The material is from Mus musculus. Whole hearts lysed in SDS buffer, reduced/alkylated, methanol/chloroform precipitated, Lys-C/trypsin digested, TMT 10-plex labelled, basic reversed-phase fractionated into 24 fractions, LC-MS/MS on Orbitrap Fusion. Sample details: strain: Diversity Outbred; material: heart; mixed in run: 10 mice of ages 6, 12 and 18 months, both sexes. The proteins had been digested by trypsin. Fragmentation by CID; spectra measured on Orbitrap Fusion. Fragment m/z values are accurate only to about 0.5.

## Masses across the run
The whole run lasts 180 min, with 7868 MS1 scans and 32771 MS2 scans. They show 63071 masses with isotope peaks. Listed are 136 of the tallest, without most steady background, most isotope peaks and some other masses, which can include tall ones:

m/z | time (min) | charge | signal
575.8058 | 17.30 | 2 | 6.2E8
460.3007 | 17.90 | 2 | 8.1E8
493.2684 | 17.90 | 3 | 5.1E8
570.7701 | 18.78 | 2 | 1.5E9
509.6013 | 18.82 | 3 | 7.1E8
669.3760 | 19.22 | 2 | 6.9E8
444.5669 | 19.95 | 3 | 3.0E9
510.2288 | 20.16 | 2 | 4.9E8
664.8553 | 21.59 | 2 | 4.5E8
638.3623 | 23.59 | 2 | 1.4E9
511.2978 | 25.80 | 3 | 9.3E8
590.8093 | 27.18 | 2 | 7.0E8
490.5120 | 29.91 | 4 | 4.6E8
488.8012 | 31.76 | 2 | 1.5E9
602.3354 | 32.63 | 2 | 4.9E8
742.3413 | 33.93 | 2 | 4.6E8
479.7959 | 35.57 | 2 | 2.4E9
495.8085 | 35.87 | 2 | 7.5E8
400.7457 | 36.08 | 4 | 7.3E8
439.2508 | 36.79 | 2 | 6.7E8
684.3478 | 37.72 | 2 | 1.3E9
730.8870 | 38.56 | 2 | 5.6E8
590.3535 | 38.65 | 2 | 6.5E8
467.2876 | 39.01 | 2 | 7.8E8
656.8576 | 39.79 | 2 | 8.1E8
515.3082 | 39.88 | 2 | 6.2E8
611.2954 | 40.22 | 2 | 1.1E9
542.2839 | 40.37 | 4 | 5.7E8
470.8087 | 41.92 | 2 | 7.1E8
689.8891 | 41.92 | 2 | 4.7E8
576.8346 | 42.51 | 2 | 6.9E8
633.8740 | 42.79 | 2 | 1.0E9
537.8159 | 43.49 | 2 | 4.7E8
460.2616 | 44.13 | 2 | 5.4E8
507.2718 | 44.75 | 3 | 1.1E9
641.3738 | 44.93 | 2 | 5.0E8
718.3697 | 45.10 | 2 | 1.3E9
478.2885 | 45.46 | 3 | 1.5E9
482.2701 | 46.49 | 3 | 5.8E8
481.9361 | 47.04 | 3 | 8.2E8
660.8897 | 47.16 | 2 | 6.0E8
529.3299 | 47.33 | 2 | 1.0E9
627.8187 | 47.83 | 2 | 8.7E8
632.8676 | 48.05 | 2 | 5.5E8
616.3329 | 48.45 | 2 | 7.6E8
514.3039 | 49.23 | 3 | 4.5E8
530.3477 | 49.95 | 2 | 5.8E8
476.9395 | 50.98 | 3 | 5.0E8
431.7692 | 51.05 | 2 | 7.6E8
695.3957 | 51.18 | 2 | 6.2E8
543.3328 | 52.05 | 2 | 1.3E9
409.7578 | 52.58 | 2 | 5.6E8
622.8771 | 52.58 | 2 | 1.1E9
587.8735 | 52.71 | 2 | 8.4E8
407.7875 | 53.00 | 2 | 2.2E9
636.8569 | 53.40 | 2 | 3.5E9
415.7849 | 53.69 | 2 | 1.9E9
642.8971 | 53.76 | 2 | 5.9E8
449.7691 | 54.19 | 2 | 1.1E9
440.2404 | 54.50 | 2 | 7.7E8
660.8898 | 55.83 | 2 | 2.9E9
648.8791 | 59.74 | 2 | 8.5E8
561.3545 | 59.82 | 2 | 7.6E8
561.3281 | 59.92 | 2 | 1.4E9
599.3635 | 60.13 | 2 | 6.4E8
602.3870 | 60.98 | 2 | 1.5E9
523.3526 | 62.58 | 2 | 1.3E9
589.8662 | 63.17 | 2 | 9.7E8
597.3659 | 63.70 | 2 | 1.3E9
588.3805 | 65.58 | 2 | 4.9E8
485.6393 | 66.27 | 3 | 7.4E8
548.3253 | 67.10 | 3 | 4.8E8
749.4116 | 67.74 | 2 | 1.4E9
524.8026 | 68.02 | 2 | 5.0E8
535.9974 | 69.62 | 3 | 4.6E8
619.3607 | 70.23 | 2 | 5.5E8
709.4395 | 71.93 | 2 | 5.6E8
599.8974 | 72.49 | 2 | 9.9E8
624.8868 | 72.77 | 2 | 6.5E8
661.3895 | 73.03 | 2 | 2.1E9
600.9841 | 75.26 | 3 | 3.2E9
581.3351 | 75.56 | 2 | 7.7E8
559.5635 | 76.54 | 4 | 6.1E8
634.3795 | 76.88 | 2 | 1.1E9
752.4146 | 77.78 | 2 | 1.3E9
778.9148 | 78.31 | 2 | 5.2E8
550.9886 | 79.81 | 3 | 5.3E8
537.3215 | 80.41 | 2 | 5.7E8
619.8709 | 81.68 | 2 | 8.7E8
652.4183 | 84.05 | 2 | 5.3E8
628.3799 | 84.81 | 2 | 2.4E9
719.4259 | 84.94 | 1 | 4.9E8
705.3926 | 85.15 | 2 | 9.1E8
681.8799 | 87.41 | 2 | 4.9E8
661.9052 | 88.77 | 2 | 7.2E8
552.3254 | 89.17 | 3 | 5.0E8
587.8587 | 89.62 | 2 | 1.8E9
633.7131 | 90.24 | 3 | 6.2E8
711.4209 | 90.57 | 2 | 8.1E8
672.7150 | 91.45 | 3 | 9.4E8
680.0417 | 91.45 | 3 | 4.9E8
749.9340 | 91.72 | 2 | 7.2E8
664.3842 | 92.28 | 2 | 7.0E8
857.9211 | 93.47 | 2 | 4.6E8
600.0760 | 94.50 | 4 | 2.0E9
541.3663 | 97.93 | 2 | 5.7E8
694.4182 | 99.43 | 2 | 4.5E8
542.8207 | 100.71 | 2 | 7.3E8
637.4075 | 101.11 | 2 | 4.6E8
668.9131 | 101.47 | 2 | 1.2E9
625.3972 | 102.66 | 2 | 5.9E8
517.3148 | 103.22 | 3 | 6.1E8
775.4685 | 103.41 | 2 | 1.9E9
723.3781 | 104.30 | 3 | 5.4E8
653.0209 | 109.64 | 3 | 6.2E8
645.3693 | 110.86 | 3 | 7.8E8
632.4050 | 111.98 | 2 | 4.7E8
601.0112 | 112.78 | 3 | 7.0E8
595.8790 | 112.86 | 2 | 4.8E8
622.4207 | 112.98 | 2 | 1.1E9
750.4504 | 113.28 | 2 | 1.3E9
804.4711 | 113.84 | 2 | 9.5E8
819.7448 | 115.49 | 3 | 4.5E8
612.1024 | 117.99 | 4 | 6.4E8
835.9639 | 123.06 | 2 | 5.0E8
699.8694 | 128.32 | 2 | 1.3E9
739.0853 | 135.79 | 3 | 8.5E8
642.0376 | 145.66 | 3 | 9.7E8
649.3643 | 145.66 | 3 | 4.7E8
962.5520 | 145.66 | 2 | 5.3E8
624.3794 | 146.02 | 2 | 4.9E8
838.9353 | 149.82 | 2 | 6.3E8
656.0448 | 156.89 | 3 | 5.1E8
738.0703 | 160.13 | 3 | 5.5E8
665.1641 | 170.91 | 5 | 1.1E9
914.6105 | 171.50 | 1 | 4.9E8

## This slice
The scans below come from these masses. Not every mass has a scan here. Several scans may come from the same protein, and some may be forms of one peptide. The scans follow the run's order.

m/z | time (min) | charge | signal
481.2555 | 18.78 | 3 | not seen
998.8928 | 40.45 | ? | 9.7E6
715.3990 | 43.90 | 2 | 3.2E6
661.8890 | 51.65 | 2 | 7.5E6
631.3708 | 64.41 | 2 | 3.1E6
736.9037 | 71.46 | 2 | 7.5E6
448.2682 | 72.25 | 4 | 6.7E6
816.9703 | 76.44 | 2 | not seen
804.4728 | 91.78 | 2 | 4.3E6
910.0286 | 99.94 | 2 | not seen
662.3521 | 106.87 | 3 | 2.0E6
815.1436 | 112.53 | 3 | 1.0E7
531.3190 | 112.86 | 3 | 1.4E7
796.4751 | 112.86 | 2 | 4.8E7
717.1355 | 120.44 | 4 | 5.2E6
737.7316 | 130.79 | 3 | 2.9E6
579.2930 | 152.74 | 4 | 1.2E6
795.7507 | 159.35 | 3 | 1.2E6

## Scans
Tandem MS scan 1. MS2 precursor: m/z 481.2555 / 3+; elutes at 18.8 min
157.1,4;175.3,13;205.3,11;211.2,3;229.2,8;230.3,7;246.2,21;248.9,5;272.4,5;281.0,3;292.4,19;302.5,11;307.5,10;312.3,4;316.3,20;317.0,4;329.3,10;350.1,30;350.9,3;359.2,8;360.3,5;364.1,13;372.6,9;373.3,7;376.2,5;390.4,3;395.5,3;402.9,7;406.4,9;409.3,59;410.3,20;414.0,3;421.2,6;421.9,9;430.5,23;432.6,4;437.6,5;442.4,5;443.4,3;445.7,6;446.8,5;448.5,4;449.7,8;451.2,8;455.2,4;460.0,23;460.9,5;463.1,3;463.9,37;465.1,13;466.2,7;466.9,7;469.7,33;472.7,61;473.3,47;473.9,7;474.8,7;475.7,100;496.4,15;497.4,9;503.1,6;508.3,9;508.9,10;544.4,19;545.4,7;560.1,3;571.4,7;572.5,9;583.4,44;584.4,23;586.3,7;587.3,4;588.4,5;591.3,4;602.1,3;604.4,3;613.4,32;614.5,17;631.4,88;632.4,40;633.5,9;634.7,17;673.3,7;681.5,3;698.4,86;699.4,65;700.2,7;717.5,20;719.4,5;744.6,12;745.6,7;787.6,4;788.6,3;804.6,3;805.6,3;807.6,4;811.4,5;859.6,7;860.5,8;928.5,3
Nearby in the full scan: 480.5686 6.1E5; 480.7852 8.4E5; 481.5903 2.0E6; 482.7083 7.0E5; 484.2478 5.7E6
Sequence: (tmt)-VTNSLDSSPHR [confident]
Annotation: y1 (175.3), y2 (312.3), y3 (409.3), y3++ (205.3), y4 (496.4), y5 (583.4), y5++ (292.4), y6 (698.4), y6++ (350.1), y7 (811.4), y7++ (406.4), y8++ (449.7), b1 (329.3), b3 (544.4), b4 (631.4), b5 (744.6), b6 (859.6), b10++ (634.7), b4-H2O (613.4), b2 or b6++ (430.5), p-H2O+++ (475.7), y3 iso1 (410.3), b3 iso1 (545.4), b4-H2O iso1 (614.5), b4 iso1 (632.4), b5 iso1 (745.6)

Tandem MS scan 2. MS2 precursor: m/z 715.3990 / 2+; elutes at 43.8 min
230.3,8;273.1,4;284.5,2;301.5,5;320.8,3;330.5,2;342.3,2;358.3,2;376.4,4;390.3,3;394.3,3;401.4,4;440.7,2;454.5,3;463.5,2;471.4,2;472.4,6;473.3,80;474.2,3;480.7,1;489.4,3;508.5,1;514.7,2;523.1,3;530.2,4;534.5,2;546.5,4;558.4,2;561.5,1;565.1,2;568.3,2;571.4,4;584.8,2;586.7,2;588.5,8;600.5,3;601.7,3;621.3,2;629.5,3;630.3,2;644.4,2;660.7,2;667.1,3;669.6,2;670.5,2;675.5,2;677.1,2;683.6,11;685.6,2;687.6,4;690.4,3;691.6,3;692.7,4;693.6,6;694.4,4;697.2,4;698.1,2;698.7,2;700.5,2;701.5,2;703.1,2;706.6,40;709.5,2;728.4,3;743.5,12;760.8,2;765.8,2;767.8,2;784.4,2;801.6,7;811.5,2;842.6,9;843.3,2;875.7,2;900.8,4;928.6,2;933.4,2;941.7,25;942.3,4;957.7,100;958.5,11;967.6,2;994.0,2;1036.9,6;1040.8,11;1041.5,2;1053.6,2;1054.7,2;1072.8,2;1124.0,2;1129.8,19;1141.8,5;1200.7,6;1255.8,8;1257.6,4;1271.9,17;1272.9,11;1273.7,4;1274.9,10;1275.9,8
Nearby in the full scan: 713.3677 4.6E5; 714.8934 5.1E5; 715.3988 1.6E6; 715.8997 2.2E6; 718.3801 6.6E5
Sequence: (tmt)-AGDGVNVVVTGGR [confident]
Annotation: y4 (390.3), y5 (489.4), y6 (588.5), y7 (687.6), y8 (801.6), y8++ (401.4), y10 (957.7), y12 (1129.8), b2 (358.3), b3 (473.3), b5 (629.5), b6 (743.5), b7 (842.6), b8 (941.7), b9 (1040.8), b10 (1141.8), b12 (1255.8), y5-NH3 (472.4), y6-NH3 (571.4), p-H2O++ (706.6), b3 iso1 (474.2), y10 iso1 (958.5)

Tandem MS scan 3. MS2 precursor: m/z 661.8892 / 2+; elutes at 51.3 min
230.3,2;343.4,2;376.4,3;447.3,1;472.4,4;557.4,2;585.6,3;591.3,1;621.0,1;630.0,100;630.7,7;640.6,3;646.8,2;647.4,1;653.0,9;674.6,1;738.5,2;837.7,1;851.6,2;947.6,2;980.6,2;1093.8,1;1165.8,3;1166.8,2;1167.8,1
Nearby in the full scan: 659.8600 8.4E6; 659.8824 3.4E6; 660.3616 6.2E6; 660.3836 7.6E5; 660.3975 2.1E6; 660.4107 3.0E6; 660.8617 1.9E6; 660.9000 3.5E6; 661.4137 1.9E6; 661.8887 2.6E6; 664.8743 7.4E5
Sequence: (tmt)-IEIM(ox)GSAK(tmt) [confident]
Annotation: y1 (376.4), y5 (738.5), b1 (343.4), b2 (472.4), b3 (585.6), b7 (947.6), p-H2O++ (653.0)

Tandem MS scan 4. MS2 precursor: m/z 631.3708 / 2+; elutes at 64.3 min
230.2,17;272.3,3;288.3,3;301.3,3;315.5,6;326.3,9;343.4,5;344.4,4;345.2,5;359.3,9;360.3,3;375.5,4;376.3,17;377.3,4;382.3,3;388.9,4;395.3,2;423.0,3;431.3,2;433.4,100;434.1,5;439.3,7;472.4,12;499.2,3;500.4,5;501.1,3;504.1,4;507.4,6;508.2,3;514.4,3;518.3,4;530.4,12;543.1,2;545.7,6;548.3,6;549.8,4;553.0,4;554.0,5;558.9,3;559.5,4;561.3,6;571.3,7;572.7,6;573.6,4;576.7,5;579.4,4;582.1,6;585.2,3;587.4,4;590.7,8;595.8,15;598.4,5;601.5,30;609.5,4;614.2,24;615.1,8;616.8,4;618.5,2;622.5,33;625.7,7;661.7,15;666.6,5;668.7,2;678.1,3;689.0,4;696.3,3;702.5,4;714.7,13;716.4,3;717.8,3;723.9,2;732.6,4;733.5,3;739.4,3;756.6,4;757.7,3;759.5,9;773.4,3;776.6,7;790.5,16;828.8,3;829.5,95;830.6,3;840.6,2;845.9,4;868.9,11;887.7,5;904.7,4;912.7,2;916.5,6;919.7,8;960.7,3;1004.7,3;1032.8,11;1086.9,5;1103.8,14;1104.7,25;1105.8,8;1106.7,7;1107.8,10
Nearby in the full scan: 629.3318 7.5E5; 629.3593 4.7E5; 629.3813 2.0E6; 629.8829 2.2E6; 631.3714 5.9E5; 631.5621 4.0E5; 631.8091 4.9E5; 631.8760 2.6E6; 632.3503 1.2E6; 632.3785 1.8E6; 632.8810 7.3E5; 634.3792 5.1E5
Sequence: (tmt)-LEELDGK(tmt) [confident]
Annotation: y1 (376.3), y2 (433.4), y4 (661.7), y5 (790.5), b1 (343.4), b2 (472.4), b3 (601.5), b5 (829.5), y1-NH3 (359.3), y3-H2O (530.4), p-H2O++ (622.5), y1-NH3 iso1 (360.3), y1 iso1 (377.3), b5 iso1 (830.6)

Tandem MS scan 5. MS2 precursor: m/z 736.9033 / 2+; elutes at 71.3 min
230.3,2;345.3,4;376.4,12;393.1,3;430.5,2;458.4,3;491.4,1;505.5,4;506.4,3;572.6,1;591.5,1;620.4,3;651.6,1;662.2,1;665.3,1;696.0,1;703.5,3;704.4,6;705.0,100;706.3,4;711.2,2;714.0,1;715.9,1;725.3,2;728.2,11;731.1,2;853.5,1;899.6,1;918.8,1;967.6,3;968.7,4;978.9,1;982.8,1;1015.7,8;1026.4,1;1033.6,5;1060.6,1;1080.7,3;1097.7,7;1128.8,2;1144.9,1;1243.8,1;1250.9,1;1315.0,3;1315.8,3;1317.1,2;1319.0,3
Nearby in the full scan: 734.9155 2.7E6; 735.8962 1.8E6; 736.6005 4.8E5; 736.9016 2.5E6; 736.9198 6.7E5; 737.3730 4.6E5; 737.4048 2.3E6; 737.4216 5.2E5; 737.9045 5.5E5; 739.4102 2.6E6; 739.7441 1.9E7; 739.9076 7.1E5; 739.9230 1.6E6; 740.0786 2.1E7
Sequence: (tmt)-YLSLM(ox)EDK(tmt) [confident]
Annotation: y1 (376.4), y3 (620.4), y6 (967.6), y7 (1080.7), b1 (393.1), b7 (1097.7), p-H2O++ (728.2)

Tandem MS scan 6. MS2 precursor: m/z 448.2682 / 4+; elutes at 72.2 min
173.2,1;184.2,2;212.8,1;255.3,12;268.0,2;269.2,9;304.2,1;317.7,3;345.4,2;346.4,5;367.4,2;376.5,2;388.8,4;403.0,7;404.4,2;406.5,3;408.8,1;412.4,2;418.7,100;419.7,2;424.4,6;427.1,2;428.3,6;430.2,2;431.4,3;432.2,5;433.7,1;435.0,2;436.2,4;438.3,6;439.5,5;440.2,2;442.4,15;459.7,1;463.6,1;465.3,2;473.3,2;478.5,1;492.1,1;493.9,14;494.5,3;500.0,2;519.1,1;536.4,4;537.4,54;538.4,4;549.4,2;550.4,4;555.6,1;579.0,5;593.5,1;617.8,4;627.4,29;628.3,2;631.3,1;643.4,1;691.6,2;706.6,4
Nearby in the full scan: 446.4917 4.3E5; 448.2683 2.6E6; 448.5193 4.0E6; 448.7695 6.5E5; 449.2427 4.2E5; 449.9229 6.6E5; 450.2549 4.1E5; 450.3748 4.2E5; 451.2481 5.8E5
Sequence: (tmt)-HGLPGIGLSTSLRPR [confident]
Annotation: y3 (428.3), y9++ (493.9), y10++ (550.4), y11++ (579.0), y12++ (627.4), y12+++ (418.7), b2 (424.4), b3 (537.4), b3++ (269.2), b5 (691.6), b7++ (431.4), y2-NH3 (255.3), b3 iso1 (538.4)

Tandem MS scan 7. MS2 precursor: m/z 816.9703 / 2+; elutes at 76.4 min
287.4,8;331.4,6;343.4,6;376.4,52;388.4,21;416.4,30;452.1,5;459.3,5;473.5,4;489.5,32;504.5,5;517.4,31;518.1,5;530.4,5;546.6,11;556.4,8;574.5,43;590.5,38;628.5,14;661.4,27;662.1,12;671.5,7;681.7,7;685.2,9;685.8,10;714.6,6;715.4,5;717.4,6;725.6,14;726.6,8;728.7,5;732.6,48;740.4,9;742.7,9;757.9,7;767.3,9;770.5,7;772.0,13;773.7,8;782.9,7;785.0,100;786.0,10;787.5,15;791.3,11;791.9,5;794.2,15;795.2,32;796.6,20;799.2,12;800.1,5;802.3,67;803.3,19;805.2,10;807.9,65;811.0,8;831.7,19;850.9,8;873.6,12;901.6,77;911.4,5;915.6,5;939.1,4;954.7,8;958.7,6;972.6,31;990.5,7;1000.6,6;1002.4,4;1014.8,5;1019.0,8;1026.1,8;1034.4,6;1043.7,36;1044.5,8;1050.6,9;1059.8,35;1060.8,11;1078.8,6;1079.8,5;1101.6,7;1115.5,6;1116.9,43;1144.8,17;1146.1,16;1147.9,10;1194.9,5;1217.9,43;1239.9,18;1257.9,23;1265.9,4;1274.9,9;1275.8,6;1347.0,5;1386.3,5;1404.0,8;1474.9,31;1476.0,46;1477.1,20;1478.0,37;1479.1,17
Sequence: (tmt)-GETGPMVAATLK(tmt) [confident]
Annotation: y1 (376.4), y3 (590.5), y5 (732.6), y6 (831.7), y8 (1059.8), y8++ (530.4), y9 (1116.9), y10 (1217.9), y11 (1347.0), b1 (287.4), b2 (416.4), b3 (517.4), b4 (574.5), b5 (671.5), b7 (901.6), b8 (972.6), b9 (1043.7), b10 (1144.8), b11 (1257.9), y5-H2O (714.6), b4-H2O (556.4), b8-H2O (954.7), a2 (388.4), a7 (873.6), y2 or a3 (489.5), p-H2O++ (807.9), b9 iso1 (1044.5), y8 iso1 (1060.8)

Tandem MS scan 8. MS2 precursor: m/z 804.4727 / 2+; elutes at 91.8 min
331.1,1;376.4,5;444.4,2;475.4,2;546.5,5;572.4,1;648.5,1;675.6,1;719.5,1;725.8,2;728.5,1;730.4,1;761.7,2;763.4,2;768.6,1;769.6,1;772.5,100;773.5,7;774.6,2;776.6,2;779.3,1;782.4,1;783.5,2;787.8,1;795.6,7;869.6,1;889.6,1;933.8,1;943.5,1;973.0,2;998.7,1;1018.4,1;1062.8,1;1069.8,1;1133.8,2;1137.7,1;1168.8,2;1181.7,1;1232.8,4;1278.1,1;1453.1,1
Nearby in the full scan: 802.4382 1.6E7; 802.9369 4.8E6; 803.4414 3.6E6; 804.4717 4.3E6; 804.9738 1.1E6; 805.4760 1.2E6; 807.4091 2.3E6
Sequence: (tmt)-TIQM(ox)LTEAVK(tmt) [confident]
Annotation: y1 (376.4), y3 (546.5), b9 (1232.8), p-H2O++ (795.6)

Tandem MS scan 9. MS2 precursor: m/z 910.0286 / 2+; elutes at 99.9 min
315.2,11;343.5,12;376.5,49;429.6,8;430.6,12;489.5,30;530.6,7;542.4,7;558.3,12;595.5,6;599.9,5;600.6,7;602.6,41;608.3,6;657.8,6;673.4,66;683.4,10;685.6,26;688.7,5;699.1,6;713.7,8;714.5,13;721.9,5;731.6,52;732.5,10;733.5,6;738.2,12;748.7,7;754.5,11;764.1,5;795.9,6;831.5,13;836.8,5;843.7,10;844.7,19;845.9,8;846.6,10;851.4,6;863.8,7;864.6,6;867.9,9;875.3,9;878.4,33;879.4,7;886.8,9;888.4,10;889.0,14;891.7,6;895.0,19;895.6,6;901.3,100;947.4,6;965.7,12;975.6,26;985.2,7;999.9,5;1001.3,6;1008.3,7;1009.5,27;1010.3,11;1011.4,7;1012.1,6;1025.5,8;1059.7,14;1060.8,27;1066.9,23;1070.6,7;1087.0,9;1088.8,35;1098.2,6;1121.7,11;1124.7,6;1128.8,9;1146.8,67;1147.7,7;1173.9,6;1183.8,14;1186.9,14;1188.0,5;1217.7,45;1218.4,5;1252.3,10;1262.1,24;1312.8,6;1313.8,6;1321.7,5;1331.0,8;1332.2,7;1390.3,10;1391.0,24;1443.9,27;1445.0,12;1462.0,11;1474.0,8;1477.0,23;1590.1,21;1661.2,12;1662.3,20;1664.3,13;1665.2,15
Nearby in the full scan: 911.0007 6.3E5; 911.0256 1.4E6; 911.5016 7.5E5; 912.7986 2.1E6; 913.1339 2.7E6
Sequence: (tmt)-LSQDSSQIELLK(tmt) [confident]
Annotation: y1 (376.5), y2 (489.5), y3 (602.6), y4 (731.6), y5 (844.7), y7 (1059.7), y8 (1146.8), y11 (1477.0), b1 (343.5), b3 (558.3), b4 (673.4), b7 (975.6), b8 (1088.8), b9 (1217.7), b10 (1331.0), b11 (1443.9), y4-H2O (713.7), y4-NH3 (714.5), y8-H2O (1128.8), b8-H2O (1070.6), b10-H2O (1312.8), b10-NH3 (1313.8), p-H2O++ (901.3), y8 iso1 (1147.7), b11 iso1 (1445.0)

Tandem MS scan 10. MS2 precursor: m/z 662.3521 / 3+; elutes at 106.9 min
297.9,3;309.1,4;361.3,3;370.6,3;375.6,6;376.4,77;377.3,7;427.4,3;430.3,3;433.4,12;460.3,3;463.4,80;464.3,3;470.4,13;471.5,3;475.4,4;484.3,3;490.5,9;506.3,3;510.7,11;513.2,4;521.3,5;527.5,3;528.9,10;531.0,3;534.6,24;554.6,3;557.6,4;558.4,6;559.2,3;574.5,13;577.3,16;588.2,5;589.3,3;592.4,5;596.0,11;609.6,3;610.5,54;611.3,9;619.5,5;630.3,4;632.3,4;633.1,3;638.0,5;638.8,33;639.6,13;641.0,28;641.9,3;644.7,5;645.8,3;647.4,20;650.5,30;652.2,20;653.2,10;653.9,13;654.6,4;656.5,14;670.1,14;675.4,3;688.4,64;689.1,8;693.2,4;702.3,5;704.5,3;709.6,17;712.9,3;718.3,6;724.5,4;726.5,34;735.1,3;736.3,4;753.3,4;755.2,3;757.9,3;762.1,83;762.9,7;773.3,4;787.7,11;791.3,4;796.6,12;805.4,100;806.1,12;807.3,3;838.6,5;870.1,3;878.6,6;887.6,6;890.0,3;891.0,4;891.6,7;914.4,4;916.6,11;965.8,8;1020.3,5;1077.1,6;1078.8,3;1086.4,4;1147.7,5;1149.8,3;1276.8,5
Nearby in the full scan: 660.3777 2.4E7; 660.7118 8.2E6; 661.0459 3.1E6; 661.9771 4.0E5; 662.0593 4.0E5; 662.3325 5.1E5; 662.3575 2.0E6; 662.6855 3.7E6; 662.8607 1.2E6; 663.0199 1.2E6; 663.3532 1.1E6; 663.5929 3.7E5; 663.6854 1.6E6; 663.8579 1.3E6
Sequence: (tmt)-LSM(ox)PIEC(cam)AEVFSK(tmt) [confident]
Annotation: y1 (376.4), y2 (463.4), y3 (610.5), y4 (709.6), y5 (838.6), b2 (430.3), b3 (577.3), b5 (787.7), b6 (916.6), b8 (1147.7), b8++ (574.5), b9 (1276.8), b9++ (638.8), b10++ (688.4), b11++ (762.1), b12++ (805.4), y9-H2O++ (647.4), b12-H2O++ (796.6), y1 iso1 (377.3), y2 iso1 (464.3), y3 iso1 (611.3)

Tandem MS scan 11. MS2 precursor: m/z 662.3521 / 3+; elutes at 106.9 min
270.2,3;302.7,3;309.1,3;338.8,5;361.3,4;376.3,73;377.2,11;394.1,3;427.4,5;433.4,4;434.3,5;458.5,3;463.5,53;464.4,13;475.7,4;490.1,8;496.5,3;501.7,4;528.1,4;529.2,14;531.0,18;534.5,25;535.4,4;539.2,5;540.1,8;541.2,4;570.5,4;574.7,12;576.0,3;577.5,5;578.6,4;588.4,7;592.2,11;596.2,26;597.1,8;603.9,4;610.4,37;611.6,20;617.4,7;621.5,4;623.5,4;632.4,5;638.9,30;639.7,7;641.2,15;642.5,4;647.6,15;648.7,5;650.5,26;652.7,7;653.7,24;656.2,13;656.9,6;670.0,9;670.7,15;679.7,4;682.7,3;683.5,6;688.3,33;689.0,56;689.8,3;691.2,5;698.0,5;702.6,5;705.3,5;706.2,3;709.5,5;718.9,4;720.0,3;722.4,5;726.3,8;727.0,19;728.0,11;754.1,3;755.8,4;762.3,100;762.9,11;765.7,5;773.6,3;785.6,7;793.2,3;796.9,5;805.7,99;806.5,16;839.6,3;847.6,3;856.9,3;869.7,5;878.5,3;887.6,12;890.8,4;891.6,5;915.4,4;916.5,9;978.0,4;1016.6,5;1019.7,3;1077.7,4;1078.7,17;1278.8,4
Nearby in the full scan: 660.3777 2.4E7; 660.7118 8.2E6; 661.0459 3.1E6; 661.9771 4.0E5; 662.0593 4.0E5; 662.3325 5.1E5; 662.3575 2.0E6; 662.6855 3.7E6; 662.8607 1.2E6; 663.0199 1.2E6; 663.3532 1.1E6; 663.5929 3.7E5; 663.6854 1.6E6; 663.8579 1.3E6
Same precursor as scan 10 and at about the same time. The peaks in common include that scan's b9++, b10++, b11++, b12++, y1, y2, y3 and y4.
Sequence: (tmt)-LSM(ox)PIEC(cam)AEVFSK(tmt) [confident]
Annotation: y1 (376.3), y2 (463.5), y3 (610.4), y4 (709.5), b3 (577.5), b6 (916.5), b8++ (574.7), b9++ (638.9), b10++ (688.3), b11++ (762.3), b12++ (805.7), y9-H2O++ (647.6), y1 iso1 (377.2), y2 iso1 (464.4)

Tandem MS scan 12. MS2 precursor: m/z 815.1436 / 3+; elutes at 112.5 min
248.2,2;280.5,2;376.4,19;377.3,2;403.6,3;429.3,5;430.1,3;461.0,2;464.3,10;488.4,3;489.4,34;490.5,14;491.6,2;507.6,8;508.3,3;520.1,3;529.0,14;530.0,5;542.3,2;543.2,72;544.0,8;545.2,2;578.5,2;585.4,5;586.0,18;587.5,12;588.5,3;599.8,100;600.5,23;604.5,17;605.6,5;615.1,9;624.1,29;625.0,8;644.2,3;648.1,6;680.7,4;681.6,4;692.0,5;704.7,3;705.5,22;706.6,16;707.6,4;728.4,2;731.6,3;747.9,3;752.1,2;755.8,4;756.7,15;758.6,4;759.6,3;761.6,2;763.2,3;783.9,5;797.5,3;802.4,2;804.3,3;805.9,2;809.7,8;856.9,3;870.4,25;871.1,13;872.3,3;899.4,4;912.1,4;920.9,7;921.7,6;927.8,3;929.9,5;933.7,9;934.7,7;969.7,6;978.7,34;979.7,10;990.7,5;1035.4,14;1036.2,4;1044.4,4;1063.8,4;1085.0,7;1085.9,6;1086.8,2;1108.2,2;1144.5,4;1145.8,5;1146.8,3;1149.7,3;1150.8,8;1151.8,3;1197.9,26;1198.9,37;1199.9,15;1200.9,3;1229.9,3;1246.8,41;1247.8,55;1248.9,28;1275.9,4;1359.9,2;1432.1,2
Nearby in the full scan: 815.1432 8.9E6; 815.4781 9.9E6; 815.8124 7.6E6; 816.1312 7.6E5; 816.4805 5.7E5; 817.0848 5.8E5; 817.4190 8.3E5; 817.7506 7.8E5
Sequence: (tmt)-K(tmt)PLESALPSEDLTDLK(tmt) [confident]
Annotation: y1 (376.4), y2 (489.4), y3 (604.5), y4 (705.5), y6 (933.7), y8 (1149.7), y9 (1246.8), y9++ (624.1), y10 (1359.9), b1 (587.5), b4++ (464.3), b5++ (507.6), b6++ (543.2), b7 (1197.9), b7++ (599.8), b8++ (648.1), b12++ (870.4), y9-H2O++ (615.1), y1 iso1 (377.3), y2 iso1 (490.5), b1 iso1 (588.5), y3 iso1 (605.6), y6 iso1 (934.7)

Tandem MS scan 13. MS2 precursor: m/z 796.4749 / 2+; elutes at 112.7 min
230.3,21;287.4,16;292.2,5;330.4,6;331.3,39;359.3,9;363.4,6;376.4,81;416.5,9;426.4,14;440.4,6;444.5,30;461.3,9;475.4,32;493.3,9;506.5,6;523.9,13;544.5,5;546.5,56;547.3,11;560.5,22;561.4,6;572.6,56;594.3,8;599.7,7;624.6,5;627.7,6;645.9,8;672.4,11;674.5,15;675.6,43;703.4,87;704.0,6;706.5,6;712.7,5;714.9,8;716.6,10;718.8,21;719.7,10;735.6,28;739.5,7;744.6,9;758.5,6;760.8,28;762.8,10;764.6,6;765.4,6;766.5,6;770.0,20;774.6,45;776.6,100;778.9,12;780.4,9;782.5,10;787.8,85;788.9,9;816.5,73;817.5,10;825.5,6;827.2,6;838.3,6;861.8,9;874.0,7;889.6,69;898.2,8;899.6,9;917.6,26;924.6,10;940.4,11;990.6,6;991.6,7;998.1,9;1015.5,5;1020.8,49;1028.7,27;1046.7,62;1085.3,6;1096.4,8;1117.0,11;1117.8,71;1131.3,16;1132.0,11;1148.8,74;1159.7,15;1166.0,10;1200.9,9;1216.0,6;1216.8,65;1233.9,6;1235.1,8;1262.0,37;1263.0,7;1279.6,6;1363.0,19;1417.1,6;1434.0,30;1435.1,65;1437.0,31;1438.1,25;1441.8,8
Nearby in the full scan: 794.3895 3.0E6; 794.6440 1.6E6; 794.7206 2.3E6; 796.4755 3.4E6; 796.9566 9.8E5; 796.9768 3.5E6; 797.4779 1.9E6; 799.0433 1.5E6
Against scan 8, this peptide measures about 16.00 Da lighter. Recurring here: that scan's y1 and y3. Moved by the same mass: scan 8's b9 to 1216.8.
Sequence: (tmt)-TIQMLTEAVK(tmt) [confident]
Annotation: y1 (376.4), y2 (475.4), y3 (546.5), y4 (675.6), y5 (776.6), y6 (889.6), y7 (1020.8), y8 (1148.8), y9 (1262.0), b1 (331.3), b2 (444.5), b3 (572.6), b4 (703.4), b5 (816.5), b6 (917.6), b7 (1046.7), b8 (1117.8), b9 (1216.8), y1-NH3 (359.3), y5-H2O (758.5), b2-H2O (426.4), b6-H2O (899.6), b7-H2O (1028.7), a2 (416.5), a3 (544.5), p-H2O++ (787.8), y3 iso1 (547.3), b5 iso1 (817.5), y9 iso1 (1263.0)

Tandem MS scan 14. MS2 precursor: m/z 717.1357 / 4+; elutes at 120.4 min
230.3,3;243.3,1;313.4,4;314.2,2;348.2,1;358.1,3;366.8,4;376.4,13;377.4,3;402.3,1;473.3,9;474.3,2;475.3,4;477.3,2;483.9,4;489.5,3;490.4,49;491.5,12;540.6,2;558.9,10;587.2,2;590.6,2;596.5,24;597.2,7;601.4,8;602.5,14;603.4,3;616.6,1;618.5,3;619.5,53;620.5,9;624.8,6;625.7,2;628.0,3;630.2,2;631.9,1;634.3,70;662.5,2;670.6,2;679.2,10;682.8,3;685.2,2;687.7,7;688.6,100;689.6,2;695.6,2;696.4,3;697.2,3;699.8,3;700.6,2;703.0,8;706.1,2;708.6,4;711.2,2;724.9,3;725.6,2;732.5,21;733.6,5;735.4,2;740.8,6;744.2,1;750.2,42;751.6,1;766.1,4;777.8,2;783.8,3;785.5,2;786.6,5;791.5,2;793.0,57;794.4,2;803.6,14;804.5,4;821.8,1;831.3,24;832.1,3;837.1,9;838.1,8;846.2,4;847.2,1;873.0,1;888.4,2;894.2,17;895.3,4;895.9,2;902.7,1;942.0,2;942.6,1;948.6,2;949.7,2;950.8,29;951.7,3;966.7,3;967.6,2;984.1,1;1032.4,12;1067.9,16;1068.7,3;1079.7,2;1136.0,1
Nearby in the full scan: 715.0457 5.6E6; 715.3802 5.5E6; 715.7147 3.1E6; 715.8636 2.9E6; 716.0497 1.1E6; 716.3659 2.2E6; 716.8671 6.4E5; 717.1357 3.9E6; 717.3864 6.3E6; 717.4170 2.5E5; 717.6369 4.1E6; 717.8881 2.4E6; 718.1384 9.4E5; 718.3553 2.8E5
Sequence: (tmt)-VAHALC(cam)SHVDEPQLLYAIENK(tmt) [confident]
Annotation: y1 (376.4), y2 (490.4), y3 (619.5), y4 (732.5), y4++ (366.8), y5 (803.6), y6 (966.7), b13+++ (558.9), b14++ (894.2), b14+++ (596.5), b15++ (950.8), b15+++ (634.3), b16++ (1032.4), b16+++ (688.6), b17++ (1067.9), b18+++ (750.2), b19+++ (793.0), y2-NH3 (473.3), y3-H2O (601.4), y3-NH3 (602.5), y5-H2O (785.5), y5-NH3 (786.6), y1 iso1 (377.4), y2-NH3 iso1 (474.3), y2 iso1 (491.5), y3-NH3 iso1 (603.4), y3 iso1 (620.5), y4 iso1 (733.6), y5 iso1 (804.5), y6 iso1 (967.6)

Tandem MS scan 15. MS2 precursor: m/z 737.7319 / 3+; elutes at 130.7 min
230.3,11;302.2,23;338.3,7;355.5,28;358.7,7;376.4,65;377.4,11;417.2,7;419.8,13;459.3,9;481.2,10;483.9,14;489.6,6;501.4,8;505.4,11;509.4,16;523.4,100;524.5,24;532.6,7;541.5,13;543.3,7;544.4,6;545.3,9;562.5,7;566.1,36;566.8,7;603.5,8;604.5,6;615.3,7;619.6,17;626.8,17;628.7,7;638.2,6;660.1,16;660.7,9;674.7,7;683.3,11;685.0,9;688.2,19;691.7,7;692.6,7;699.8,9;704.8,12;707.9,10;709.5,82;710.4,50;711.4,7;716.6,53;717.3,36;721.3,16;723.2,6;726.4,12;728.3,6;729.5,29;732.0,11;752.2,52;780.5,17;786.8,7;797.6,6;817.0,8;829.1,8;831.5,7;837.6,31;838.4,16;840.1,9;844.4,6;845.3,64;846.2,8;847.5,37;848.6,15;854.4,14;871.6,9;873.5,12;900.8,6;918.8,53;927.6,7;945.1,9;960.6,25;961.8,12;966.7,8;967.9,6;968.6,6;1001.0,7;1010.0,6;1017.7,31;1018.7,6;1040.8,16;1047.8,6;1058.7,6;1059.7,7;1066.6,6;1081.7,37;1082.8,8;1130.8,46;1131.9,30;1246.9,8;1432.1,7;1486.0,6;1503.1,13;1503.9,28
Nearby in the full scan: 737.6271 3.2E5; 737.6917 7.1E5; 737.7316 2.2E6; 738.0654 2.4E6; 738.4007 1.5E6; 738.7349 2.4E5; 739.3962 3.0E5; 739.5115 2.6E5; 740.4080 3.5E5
Sequence: (tmt)-IIYNNLGIDEGAWM(ox)K(tmt) [confident]
Annotation: y1 (376.4), y2 (523.4), y3 (709.5), y3++ (355.5), y4 (780.5), y5 (837.6), y6 (966.7), y6++ (483.9), y7 (1081.7), y7++ (541.5), y9++ (626.8), y10++ (683.3), b3 (619.6), b5 (847.5), b6 (960.6), b7 (1017.7), b7++ (509.4), b8 (1130.8), b8++ (566.1), b10++ (688.2), b11++ (716.6), b12++ (752.2), b13++ (845.3), b14++ (918.8), y2-H2O (505.4), p-H2O+++ (732.0), y1 iso1 (377.4), y2 iso1 (524.5), y5 iso1 (838.4), b5 iso1 (848.6), b6 iso1 (961.8), b7 iso1 (1018.7), y7 iso1 (1082.8), b8 iso1 (1131.9)

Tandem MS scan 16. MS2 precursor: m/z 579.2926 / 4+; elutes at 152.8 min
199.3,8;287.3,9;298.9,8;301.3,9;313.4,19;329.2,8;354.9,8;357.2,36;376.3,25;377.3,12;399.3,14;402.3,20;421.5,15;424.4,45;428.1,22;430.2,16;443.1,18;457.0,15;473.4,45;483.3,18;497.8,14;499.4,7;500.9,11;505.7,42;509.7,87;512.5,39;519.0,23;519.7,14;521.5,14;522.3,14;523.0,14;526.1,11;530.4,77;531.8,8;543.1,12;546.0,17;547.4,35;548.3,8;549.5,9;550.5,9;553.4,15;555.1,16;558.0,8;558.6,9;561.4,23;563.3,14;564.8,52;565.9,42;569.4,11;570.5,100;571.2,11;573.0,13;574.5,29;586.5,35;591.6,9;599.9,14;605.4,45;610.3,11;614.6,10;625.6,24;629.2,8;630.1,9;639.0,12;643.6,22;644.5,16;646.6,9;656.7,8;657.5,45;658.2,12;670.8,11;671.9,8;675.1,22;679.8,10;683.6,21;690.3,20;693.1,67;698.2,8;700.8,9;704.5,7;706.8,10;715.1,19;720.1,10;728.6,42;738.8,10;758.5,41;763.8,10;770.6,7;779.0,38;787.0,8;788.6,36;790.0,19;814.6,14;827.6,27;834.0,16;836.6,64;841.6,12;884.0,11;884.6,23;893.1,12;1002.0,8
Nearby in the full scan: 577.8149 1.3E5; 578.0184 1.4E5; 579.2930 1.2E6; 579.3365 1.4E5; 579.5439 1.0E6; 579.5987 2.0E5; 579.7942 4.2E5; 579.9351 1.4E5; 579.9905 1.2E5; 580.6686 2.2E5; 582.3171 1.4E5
Sequence: (tmt)-AAASLDTAALSATDMALALNR, carrying a calcium ion in place of two protons (+37.947 Da) at an undetermined site [fairly confident]
Annotation: y3 (402.3), y4 (473.4), y5 (586.5), y6 (657.5), y6++ (329.2), y7 (788.6), y13++ (693.1), y14++ (728.6), y15++ (779.0), y16++ (836.6), y17++ (893.1), b1 (301.3), b4 (530.4), b6 (758.5), b10++ (558.0), y5-NH3 (569.4)

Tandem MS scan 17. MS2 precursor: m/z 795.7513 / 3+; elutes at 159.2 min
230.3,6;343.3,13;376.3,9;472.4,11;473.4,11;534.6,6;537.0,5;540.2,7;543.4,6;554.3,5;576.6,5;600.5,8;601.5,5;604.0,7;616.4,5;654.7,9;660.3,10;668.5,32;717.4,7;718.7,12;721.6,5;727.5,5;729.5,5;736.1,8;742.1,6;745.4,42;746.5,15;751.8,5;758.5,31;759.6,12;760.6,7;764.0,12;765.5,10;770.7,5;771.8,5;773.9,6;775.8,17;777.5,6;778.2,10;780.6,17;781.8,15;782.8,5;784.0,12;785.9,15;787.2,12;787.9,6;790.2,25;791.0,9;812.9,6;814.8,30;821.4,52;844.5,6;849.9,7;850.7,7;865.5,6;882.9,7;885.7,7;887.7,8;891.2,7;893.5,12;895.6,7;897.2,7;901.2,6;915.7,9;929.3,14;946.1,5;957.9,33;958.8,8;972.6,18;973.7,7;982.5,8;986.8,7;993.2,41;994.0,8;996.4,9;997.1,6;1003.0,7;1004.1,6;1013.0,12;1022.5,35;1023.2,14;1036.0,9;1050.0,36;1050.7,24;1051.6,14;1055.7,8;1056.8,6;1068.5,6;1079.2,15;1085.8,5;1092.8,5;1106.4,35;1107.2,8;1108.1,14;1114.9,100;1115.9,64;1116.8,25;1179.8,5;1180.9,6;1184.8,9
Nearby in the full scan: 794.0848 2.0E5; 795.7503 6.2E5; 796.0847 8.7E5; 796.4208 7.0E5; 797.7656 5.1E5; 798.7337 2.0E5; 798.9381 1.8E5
Sequence: no peptide assigned

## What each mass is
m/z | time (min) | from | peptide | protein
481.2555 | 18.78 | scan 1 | (tmt)-VTNSLDSSPHR | Ryr2
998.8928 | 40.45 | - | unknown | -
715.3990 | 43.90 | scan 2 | (tmt)-AGDGVNVVVTGGR | Emilin2
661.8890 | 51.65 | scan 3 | (tmt)-IEIM(ox)GSAK(tmt) | Ryr2
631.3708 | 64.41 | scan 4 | (tmt)-LEELDGK(tmt) | Emilin2
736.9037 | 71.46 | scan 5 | (tmt)-YLSLM(ox)EDK(tmt) | Ryr2
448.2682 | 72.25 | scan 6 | (tmt)-HGLPGIGLSTSLRPR | Ryr2
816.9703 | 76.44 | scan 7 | (tmt)-GETGPMVAATLK(tmt) | Ryr2
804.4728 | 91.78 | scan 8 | (tmt)-TIQM(ox)LTEAVK(tmt) | Ryr2
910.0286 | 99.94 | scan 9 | (tmt)-LSQDSSQIELLK(tmt) | Ryr2 (or a close relative)
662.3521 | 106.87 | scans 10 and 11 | (tmt)-LSM(ox)PIEC(cam)AEVFSK(tmt) | Ryr2
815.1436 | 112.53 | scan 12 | (tmt)-K(tmt)PLESALPSEDLTDLK(tmt) | Ryr2
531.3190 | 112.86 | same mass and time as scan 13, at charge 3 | (tmt)-TIQMLTEAVK(tmt) | Ryr2
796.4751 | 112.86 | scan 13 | (tmt)-TIQMLTEAVK(tmt) | Ryr2
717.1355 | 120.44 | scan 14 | (tmt)-VAHALC(cam)SHVDEPQLLYAIENK(tmt) | Ryr2
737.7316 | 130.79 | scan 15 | (tmt)-IIYNNLGIDEGAWM(ox)K(tmt) | Ryr2
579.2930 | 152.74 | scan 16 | (tmt)-AAASLDTAALSATDMALALNR, carrying a calcium ion in place of two protons (+37.947 Da) at an undetermined site | Ryr2
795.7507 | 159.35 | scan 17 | unknown | -

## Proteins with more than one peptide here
- Scans 1, 3, 5, 6, 7, 8, 9, 10, 11, 12, 13, 14, 15 and 16: 12 peptides of Ryanodine receptor 2 (Ryr2, E9Q401). These scans cover residues 305-312, 1304-1316, 1673-1693, 1747-1761, 1792-1801, 2497-2517, 3282-3296, 3748-3759, 3957-3968, 4135-4142, 4351-4366 and 4542-4552 of its 4966 residues. 1 of the peptides could also come from a close relative.
- Scans 2 and 4: 2 peptides of EMILIN-2 (Emilin2, Q8K482). These scans cover residues 285-291 and 1037-1049 of its 1074 residues.